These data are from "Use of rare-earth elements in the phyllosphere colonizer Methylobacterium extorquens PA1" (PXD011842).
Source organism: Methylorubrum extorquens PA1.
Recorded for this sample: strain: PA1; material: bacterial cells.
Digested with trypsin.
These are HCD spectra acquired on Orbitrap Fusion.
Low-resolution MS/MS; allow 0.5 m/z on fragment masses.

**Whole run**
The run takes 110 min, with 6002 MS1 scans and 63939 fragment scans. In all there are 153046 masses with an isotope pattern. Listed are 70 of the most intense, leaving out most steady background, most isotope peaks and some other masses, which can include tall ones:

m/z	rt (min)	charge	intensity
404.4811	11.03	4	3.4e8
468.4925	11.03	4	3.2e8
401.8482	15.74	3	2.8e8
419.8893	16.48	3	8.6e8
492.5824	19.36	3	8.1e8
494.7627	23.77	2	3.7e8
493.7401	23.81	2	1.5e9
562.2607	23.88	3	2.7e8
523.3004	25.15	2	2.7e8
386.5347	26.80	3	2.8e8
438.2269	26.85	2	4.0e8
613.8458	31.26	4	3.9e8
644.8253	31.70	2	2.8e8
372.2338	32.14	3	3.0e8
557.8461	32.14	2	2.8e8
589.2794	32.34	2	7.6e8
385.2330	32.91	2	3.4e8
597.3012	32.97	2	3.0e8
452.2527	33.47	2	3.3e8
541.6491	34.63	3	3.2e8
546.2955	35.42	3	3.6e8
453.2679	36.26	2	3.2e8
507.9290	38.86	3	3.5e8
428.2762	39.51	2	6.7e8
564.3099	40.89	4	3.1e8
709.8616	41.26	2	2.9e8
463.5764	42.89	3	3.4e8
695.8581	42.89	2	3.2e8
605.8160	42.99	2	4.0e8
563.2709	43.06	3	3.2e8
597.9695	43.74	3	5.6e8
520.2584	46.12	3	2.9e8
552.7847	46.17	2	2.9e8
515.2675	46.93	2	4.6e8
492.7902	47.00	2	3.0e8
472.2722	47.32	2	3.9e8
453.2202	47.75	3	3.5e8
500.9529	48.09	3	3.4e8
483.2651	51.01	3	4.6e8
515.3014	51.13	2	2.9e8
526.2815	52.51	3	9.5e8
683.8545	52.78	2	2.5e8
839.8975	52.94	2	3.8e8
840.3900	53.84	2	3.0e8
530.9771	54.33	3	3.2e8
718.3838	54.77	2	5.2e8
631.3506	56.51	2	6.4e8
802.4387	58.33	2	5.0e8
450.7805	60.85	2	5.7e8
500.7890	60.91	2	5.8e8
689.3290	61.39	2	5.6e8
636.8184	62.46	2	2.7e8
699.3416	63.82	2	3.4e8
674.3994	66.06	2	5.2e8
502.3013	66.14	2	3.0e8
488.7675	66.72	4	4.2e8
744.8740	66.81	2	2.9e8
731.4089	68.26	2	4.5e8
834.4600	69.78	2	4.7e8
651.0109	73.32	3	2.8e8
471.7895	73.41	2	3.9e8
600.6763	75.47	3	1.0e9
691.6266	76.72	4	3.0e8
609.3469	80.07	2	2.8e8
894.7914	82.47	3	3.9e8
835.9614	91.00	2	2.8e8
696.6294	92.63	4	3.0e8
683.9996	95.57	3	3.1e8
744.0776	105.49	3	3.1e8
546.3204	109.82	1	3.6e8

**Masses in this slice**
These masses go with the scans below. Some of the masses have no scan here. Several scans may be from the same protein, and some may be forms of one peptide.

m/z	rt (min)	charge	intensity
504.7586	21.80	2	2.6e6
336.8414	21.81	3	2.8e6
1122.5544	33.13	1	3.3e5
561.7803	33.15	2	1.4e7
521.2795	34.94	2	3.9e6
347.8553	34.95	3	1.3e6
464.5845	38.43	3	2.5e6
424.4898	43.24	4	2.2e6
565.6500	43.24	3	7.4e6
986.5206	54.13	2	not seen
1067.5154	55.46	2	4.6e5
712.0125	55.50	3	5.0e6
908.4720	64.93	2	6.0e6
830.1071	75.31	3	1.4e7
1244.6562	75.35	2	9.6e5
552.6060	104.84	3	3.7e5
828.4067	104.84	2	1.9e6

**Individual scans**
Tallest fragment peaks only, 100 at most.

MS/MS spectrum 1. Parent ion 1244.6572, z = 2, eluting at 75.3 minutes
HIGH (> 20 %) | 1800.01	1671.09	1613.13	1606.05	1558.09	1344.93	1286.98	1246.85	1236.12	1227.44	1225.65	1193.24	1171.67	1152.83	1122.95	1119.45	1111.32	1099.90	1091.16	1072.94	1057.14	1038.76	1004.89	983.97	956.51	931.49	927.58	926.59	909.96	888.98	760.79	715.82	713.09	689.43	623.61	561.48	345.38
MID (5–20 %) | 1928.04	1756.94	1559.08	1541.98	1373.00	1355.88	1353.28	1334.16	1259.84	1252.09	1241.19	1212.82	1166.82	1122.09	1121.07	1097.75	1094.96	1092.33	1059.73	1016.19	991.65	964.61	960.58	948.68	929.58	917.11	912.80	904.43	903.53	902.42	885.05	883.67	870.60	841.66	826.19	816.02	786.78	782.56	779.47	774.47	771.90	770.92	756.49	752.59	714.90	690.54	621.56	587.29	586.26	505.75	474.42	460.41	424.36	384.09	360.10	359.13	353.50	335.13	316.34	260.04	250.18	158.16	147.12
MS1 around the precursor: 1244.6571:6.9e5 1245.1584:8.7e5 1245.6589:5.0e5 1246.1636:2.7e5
Peak annotations:
147.12	y1
345.38	y3
460.41	y4
561.48	y5
689.43	y7
931.49	y9
1059.73	y10
1606.05	y15
1038.76	y19(2+)
1152.83	y21(2+)
883.67	b8
1097.75	b10
1225.65	b11
1373.00	b12
1558.09	b14
1671.09	b15
1800.01	b16
1928.04	b18
1072.94	b20(2+)
1171.67	b22(2+)
1355.88	b12-NH3
1236.12	precursor-H2O(2+)
1559.08	b14 13C
Matches:
  AILDAQRDTIQFGQIEGATDVVK, firm, 99%

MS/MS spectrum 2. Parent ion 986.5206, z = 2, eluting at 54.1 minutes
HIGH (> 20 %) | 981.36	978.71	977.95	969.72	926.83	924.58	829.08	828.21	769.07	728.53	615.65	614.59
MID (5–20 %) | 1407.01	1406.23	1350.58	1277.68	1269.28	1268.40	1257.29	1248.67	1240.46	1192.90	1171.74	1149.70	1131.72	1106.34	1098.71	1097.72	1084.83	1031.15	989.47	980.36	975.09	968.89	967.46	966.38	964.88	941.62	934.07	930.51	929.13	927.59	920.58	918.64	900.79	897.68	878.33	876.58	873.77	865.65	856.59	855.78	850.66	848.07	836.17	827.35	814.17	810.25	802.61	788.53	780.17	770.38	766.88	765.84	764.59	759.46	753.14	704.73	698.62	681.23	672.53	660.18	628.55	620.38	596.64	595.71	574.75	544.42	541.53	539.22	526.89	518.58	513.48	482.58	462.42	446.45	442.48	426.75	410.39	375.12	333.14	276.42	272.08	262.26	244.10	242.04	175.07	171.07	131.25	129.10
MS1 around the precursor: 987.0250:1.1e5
Peak annotations:
175.07	y1
333.14	y3
828.21	y8
442.48	b4
513.48	b5
129.10	a1
977.95	precursor-H2O(2+)
829.08	y8 13C
Matches:
  RGEVAVISGFQGVNPQTGR, fair, 80%
  another sequence or form, speculative, 20%

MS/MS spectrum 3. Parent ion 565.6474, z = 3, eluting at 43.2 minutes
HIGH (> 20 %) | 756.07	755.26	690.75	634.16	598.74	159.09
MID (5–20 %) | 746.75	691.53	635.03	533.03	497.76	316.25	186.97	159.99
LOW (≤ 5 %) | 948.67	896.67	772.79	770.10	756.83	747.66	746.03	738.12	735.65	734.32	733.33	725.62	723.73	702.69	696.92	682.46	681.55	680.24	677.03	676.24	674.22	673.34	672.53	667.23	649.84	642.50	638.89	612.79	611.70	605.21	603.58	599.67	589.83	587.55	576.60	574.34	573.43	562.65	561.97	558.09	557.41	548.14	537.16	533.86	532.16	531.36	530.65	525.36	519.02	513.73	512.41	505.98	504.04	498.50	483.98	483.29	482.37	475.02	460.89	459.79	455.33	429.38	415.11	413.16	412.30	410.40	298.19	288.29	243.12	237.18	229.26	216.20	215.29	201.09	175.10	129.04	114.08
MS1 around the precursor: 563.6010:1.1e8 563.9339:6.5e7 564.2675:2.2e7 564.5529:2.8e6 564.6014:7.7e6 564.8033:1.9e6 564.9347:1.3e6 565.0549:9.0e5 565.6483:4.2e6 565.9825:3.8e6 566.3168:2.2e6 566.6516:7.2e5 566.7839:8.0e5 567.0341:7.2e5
Peak annotations:
175.10	y1
573.43	y5
415.11	y7(2+)
533.03	y9(2+)
598.74	y10(2+)
634.16	y11(2+)
690.75	y12(2+)
755.26	y13(2+)
186.97	b2
316.25	b3
512.41	b9(2+)
561.97	b10(2+)
681.55	y12-H2O(2+)
746.03	y13-H2O(2+)
159.09	a2
574.34	y5 13C
Matches:
  SVELAMVHRVPTTVR, good, 90%

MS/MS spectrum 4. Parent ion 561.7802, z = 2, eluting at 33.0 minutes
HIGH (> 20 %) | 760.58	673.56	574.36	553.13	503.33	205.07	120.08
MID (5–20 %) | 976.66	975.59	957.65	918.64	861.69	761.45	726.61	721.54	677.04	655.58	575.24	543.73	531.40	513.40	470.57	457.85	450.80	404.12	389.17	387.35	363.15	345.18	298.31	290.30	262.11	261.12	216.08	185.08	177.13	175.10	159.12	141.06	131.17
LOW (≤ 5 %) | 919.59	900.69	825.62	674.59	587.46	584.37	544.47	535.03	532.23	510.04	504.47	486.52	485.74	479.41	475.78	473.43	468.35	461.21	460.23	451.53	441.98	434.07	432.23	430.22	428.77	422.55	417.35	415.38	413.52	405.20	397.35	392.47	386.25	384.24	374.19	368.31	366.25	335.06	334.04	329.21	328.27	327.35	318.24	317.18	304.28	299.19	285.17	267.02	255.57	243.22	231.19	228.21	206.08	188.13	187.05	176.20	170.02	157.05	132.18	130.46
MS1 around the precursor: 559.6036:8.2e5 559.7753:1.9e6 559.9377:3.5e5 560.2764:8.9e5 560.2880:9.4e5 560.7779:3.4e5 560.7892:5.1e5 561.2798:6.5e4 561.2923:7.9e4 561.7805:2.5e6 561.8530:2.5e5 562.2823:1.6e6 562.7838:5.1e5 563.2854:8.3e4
Peak annotations:
175.10	y1
290.30	y2
389.17	y3
503.33	y4
574.36	y5
673.56	y6
760.58	y7
861.69	y8
918.64	y9
975.59	y10
205.07	b2
262.11	b3
363.15	b4
655.58	y6-H2O
450.80	y9-H2O(2+)
957.65	y10-H2O
345.18	b4-H2O
432.23	b5-H2O
531.40	b6-H2O
177.13	a2
553.13	precursor-H2O(2+)
504.47	y4 13C
532.23	b6-H2O 13C
575.24	y5 13C
674.59	y6 13C
761.45	y7 13C
919.59	y9 13C
976.66	y10 13C
Matches:
  FGGTSVANVDR, firm, 99%

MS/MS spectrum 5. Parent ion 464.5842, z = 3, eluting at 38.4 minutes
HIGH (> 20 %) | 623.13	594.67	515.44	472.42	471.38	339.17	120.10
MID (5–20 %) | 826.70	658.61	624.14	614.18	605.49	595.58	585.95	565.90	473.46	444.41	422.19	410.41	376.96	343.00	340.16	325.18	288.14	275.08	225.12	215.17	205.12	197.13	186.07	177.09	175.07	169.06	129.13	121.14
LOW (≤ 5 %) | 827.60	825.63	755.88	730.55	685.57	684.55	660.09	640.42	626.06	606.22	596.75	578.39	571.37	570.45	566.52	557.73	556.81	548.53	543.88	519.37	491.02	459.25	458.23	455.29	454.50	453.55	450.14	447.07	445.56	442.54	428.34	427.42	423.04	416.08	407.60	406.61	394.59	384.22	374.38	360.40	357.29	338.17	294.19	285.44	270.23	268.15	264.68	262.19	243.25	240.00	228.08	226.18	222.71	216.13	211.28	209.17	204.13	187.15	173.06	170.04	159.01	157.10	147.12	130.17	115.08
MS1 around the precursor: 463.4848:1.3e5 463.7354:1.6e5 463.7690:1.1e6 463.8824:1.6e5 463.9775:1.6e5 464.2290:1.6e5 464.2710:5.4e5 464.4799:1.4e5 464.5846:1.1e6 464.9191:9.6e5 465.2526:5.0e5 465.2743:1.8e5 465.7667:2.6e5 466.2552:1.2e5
Compared with scan 4, the neutral mass is about 269.18 Da heavier. Recurring here: scan 4's b2, b3 and y1.
Peak annotations:
175.07	y1
288.14	y2
471.38	y8(2+)
515.44	y9(2+)
565.90	y10(2+)
594.67	y11(2+)
623.13	y12(2+)
205.12	b2
262.19	b3
450.14	b5
275.08	b6(2+)
614.18	y12-H2O(2+) or y12-NH3(2+)
120.10	imm. F
Matches:
  FGGTSVANVDRIR, firm, 99%

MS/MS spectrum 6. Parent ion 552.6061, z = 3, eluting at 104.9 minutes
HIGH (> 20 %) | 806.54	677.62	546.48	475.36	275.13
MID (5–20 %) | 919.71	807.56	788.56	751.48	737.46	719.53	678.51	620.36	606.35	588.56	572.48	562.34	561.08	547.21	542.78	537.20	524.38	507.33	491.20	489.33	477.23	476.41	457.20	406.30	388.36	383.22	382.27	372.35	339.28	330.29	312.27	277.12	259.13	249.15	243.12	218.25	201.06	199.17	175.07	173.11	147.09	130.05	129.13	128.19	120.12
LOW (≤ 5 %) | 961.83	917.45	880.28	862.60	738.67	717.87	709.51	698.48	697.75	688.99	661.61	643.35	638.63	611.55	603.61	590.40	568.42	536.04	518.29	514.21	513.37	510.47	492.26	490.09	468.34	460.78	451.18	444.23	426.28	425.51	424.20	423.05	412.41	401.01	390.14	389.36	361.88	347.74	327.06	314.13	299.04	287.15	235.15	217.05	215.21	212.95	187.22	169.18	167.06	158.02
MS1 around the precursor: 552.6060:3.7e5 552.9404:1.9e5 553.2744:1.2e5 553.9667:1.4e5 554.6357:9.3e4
Peak annotations:
147.09	y1
218.25	y2
275.13	y3
388.36	y4
475.36	y5
546.48	y6
677.62	y7
339.28	y7(2+)
806.54	y8
590.40	y11(2+)
477.23	b4
606.35	b5
737.46	b6
120.12	imm. F
389.36	y4 13C
476.41	y5 13C
678.51	y7 13C
807.56	y8 13C
Matches:
  VTFEEMLEMASLGAK, firm, 99%

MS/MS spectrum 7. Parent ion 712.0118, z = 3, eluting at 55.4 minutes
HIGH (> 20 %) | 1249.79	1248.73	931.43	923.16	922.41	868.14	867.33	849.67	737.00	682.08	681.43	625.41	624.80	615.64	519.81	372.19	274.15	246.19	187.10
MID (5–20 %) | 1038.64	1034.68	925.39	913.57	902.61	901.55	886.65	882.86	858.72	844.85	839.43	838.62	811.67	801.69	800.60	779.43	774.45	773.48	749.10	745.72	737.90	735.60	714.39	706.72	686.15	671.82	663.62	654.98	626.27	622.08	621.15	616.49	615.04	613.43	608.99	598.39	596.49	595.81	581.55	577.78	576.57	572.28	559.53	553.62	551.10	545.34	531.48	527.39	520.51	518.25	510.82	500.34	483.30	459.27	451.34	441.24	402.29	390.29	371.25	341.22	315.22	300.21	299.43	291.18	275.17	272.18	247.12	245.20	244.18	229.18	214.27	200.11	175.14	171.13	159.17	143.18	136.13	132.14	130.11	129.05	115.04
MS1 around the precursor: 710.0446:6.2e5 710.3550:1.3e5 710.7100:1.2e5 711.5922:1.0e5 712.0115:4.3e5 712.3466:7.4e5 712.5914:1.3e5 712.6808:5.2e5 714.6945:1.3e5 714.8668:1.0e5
Peak annotations:
175.14	y1
246.19	y2
390.29	y4
527.39	y5
598.39	y6
800.60	y8
451.34	y9(2+)
1038.64	y10
519.81	y10(2+)
1248.73	y12
624.80	y12(2+)
681.43	y13(2+)
745.72	y14(2+)
838.62	y15(2+)
559.53	y15(3+)
867.33	y16(2+)
931.43	y17(2+)
621.15	y17(3+)
274.15	b2
402.29	b3
459.27	b4
773.48	b6
886.65	b7
229.18	y2-NH3
315.22	y3-H2O
372.19	y4-H2O
441.24	b4-H2O
901.55	y9 or b16(2+)
159.17	imm. W
801.69	y8 13C
1249.79	y12 13C
Matches:
  SWQGWQIPIHTSDAHGSAR, firm, 99%

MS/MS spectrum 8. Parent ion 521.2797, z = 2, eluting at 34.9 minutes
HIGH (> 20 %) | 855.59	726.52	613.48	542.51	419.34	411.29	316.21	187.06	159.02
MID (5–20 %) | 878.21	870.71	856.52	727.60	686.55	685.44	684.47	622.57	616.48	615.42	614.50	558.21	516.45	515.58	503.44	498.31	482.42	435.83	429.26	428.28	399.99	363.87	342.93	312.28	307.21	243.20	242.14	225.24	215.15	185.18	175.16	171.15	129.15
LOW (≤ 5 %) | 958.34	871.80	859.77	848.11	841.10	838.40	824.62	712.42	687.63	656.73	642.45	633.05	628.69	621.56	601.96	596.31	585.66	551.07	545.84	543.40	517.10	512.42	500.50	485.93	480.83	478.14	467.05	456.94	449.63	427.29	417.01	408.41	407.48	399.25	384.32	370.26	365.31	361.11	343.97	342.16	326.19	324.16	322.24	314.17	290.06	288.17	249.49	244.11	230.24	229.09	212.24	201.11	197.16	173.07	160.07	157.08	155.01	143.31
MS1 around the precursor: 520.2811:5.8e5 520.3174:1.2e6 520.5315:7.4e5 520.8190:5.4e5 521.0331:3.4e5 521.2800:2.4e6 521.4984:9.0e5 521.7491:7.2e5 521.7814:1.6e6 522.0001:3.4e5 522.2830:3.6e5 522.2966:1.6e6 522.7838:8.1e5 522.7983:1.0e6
Relative to scan 3, this peptide measures about 653.38 Da lighter. The peaks in common include that scan's b2, b3 and y1. Moved by the same mass, divided by the ion's charge: that scan's y12(2+) to 363.87 (y6(2+) here), y13(2+) to 428.28 (y7(2+) here).
Peak annotations:
175.16	y1
312.28	y2
411.29	y3
542.51	y4
613.48	y5
726.52	y6
363.87	y6(2+)
855.59	y7
428.28	y7(2+)
187.06	b2
316.21	b3
419.34	y7-H2O(2+)
482.42	b5-H2O
712.42	b7-H2O
288.17	a3
543.40	y4 13C
614.50	y5 13C
727.60	y6 13C
856.52	y7 13C
Matches:
  SVELAMVHR, firm, 99%

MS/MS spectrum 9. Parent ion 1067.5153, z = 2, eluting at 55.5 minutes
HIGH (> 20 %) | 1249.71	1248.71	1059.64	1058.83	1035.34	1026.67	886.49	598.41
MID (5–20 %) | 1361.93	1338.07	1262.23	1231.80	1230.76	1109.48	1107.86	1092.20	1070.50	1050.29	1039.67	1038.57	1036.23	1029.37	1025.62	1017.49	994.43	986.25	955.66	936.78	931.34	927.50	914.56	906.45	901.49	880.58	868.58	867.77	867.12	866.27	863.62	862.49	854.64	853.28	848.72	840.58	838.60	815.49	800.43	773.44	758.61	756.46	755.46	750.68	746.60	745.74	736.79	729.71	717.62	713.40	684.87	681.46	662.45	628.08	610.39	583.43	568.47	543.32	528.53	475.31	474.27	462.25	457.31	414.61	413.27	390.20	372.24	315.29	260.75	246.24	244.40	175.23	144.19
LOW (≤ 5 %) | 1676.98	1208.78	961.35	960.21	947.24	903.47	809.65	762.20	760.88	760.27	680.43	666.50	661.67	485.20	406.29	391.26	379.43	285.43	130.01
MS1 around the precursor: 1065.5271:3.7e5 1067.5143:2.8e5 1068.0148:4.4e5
The same neutral mass as scan 7, in a different charge state and at about the same time. Shared peaks include that scan's y6, y8, y10, y12, y13(2+), y14(2+), y15(2+) and y17(2+).
Peak annotations:
175.23	y1
390.20	y4
598.41	y6
713.40	y7
800.43	y8
901.49	y9
1038.57	y10
1248.71	y12
1361.93	y13
681.46	y13(2+)
745.74	y14(2+)
838.60	y15(2+)
931.34	y17(2+)
773.44	b6
886.49	b7
315.29	y3-H2O
372.24	y4-H2O
1230.76	y12-H2O
755.46	b6-H2O
868.58	b7-H2O
955.66	a8
246.24	y2 or a2
1058.83	precursor-H2O(2+)
391.26	y4 13C
1039.67	y10 13C
1231.80	y12-H2O 13C
1249.71	y12 13C
Matches:
  SWQGWQIPIHTSDAHGSAR, firm, 99%

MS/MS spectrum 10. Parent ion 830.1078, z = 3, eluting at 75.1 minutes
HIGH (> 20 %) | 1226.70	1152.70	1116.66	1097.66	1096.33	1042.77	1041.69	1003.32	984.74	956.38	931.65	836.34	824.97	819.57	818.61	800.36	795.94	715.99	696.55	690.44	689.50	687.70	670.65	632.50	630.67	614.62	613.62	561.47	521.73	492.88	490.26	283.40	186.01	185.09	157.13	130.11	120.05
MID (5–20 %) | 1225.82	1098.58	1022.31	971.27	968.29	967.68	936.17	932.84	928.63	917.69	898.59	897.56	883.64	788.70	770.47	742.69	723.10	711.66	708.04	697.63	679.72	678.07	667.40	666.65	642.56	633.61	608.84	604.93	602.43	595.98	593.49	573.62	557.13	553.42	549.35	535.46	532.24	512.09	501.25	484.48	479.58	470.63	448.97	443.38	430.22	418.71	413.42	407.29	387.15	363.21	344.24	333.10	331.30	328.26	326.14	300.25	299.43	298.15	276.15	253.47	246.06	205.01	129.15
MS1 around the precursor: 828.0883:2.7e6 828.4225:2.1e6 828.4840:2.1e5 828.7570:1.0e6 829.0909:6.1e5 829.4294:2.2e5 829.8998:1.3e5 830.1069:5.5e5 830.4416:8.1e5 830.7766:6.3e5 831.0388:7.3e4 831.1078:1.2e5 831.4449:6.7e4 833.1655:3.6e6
The same neutral mass as scan 1, at another charge and at about the same time. Shared peaks include scan 1's b8, b10, b11, y5, y7, y9 and y21(2+).
Peak annotations:
561.47	y5
689.50	y7
818.61	y8
931.65	y9
1116.66	y11
696.55	y13(2+)
1003.32	y18(2+)
1096.33	y20(2+)
1152.70	y21(2+)
185.09	b2
413.42	b4
484.48	b5
883.64	b8
984.74	b9
492.88	b9(2+)
1097.66	b10
1225.82	b11
613.62	b11(2+)
836.34	b15(2+)
129.15	y1-H2O
443.38	y4-NH3
157.13	a2
632.50	y6 or y12(2+)
120.05	imm. F
690.44	y7 13C
819.57	y8 13C
1098.58	b10 13C
Matches:
  AILDAQRDTIQFGQIEGATDVVK, firm, 99%

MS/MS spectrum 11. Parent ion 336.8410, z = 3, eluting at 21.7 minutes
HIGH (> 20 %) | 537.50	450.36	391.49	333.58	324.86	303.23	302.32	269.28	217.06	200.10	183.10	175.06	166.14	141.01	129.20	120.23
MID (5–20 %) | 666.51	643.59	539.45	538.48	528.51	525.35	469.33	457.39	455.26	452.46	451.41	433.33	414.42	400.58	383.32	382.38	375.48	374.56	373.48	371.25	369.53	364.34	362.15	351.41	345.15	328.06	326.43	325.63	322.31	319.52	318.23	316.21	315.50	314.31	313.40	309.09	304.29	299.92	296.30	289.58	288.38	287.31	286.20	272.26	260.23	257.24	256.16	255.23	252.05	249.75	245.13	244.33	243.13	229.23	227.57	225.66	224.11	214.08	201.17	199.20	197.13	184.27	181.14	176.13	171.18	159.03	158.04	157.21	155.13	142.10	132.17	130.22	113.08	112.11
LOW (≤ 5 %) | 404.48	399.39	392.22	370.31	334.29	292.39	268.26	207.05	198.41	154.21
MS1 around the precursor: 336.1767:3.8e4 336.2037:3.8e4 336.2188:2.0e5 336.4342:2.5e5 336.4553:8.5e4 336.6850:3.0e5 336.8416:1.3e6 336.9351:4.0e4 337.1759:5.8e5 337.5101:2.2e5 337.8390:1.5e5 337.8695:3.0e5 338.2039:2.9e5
Peak annotations:
175.06	y1
450.36	y3
537.50	y4
269.28	y4(2+)
666.51	y5
391.49	y6(2+)
200.10	a2
120.23	imm. F
451.41	y3 13C
538.48	y4 13C
Matches:
  NLDESFKR, good, 85%
  another sequence or form, speculative, 15%

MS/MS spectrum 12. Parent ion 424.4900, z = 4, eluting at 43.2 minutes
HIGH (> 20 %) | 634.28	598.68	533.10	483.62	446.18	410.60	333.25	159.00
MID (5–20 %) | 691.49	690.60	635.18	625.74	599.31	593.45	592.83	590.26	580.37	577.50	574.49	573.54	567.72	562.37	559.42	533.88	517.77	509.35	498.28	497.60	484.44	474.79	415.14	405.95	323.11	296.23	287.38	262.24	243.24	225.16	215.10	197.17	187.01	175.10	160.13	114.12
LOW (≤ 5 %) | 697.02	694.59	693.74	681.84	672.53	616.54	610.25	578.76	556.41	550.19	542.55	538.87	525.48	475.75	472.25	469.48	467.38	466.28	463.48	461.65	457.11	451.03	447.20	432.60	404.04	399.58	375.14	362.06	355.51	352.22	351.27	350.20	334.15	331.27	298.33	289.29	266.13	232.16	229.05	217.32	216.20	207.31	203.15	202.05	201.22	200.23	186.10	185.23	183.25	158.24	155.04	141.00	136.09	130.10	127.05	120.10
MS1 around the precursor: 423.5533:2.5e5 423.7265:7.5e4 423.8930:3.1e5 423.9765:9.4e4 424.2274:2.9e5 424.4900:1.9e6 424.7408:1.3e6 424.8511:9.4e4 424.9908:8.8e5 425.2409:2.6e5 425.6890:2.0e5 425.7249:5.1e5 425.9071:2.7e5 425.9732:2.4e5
Same neutral mass as scan 3, in a different charge state and at about the same time. Shared peaks include scan 3's b2, y1, y5, y7(2+), y9(2+), y10(2+), y11(2+) and y12(2+).
Peak annotations:
175.10	y1
573.54	y5
287.38	y5(2+)
415.14	y7(2+)
483.62	y8(2+)
533.10	y9(2+)
598.68	y10(2+)
634.28	y11(2+)
690.60	y12(2+)
187.01	b2
159.00	a2
574.49	y5 13C
Matches:
  SVELAMVHRVPTTVR, firm, 99%

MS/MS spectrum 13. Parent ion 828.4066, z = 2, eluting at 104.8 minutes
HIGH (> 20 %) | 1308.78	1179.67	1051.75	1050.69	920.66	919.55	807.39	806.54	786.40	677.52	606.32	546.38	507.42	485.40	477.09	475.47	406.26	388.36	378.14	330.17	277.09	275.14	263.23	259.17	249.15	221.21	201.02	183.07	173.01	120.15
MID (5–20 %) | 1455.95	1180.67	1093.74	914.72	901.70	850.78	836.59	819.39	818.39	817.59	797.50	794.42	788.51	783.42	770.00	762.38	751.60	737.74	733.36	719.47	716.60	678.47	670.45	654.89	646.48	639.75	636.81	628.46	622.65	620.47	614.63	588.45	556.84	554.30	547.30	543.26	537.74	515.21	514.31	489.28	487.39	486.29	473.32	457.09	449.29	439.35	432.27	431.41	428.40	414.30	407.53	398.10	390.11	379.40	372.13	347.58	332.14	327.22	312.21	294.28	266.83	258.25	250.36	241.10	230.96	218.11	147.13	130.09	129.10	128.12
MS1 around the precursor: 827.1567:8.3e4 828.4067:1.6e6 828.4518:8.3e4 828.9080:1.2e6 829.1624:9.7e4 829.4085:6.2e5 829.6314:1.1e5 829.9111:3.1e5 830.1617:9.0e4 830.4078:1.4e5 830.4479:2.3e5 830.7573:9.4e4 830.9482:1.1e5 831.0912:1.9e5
Same neutral mass as scan 6, in a different charge state and at about the same time. Shared peaks include scan 6's y1, y2, y3, y4, y5, y6, y7 and y8.
Peak annotations:
147.13	y1
218.11	y2
275.14	y3
388.36	y4
475.47	y5
546.38	y6
677.52	y7
806.54	y8
919.55	y9
1050.69	y10
1179.67	y11
1308.78	y12
654.89	y12(2+)
1455.95	y13
201.02	b2
477.09	b4
606.32	b5
130.09	y1-NH3
258.25	y3-NH3
788.51	y8-H2O
901.70	y9-H2O
183.07	b2-H2O
588.45	b5-H2O
719.47	b6-H2O
173.01	a2
449.29	a4
819.39	precursor-H2O(2+)
120.15	imm. F
547.30	y6 13C
678.47	y7 13C
807.39	y8 13C
920.66	y9 13C
1051.75	y10 13C
1180.67	y11 13C
Matches:
  VTFEEMLEMASLGAK, firm, 99%

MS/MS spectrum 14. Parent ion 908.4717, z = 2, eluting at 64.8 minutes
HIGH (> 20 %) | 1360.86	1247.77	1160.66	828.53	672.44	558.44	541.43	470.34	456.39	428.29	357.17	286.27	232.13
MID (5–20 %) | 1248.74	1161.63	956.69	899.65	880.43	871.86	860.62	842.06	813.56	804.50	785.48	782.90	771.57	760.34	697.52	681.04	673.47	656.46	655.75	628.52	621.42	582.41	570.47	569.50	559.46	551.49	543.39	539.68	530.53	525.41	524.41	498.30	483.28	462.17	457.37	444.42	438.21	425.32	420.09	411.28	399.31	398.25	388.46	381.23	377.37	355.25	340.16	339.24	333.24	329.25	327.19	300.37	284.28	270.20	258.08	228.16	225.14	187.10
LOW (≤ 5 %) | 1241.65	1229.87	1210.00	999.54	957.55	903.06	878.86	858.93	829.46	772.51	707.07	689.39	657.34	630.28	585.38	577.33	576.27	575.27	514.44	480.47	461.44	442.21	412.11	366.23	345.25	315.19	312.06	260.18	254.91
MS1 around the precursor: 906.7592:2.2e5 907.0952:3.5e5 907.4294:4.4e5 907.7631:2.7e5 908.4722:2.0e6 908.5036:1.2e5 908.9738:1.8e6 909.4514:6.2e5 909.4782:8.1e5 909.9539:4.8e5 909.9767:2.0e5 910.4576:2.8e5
Peak annotations:
232.13	y2
333.24	y3
461.44	y4
558.44	y5
672.44	y6
771.57	y7
828.53	y8
956.69	y9
1160.66	y11
1247.77	y12
1360.86	y13
681.04	y13(2+)
187.10	b2
286.27	b3
357.17	b4
456.39	b5
569.50	b6
656.46	b7
860.62	b9
315.19	y3-H2O
444.42	y4-NH3
339.24	b4-H2O
551.49	b6-H2O
1241.65	b13-NH3
329.25	a4
428.29	a5
541.43	a6
628.52	a7
899.65	precursor-H2O(2+)
457.37	b5 13C
559.46	y5 13C
657.34	b7 13C
673.47	y6 13C
772.51	y7 13C
829.46	y8 13C
957.55	y9 13C
1161.63	y11 13C
1248.74	y12 13C
Matches:
  GEVAVISGFQGVNPQTGR, firm, 99%

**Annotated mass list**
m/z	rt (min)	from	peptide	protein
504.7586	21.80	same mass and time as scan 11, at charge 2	NLDESFKR	ask
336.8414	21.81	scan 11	NLDESFKR	ask
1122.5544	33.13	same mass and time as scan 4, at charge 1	FGGTSVANVDR	ask
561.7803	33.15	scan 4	FGGTSVANVDR	ask
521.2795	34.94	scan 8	SVELAMVHR	ask
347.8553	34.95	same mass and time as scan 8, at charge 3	SVELAMVHR	ask
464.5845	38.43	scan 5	FGGTSVANVDRIR	ask
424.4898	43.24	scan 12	SVELAMVHRVPTTVR	ask
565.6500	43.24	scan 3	SVELAMVHRVPTTVR	ask
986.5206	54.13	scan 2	RGEVAVISGFQGVNPQTGR (uncertain)	ask, if the peptide is right
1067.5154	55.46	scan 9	SWQGWQIPIHTSDAHGSAR	ask
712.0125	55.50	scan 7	SWQGWQIPIHTSDAHGSAR	ask
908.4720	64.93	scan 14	GEVAVISGFQGVNPQTGR	ask
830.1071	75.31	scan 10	AILDAQRDTIQFGQIEGATDVVK	ask
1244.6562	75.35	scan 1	AILDAQRDTIQFGQIEGATDVVK	ask
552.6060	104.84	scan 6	VTFEEMLEMASLGAK	ask
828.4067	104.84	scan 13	VTFEEMLEMASLGAK	ask

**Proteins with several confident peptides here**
- Scans 1, 3, 4, 5, 6, 7, 8, 9, 10, 11, 12, 13 and 14: 9 peptides of Aspartokinase (ask, A0A2N9AWV4, Methylorubrum extorquens). These scans cover residues 8-20, 94-112, 120-145, 196-210, 216-230 and 325-347 of its 411 residues. Scan 2 may belong here too.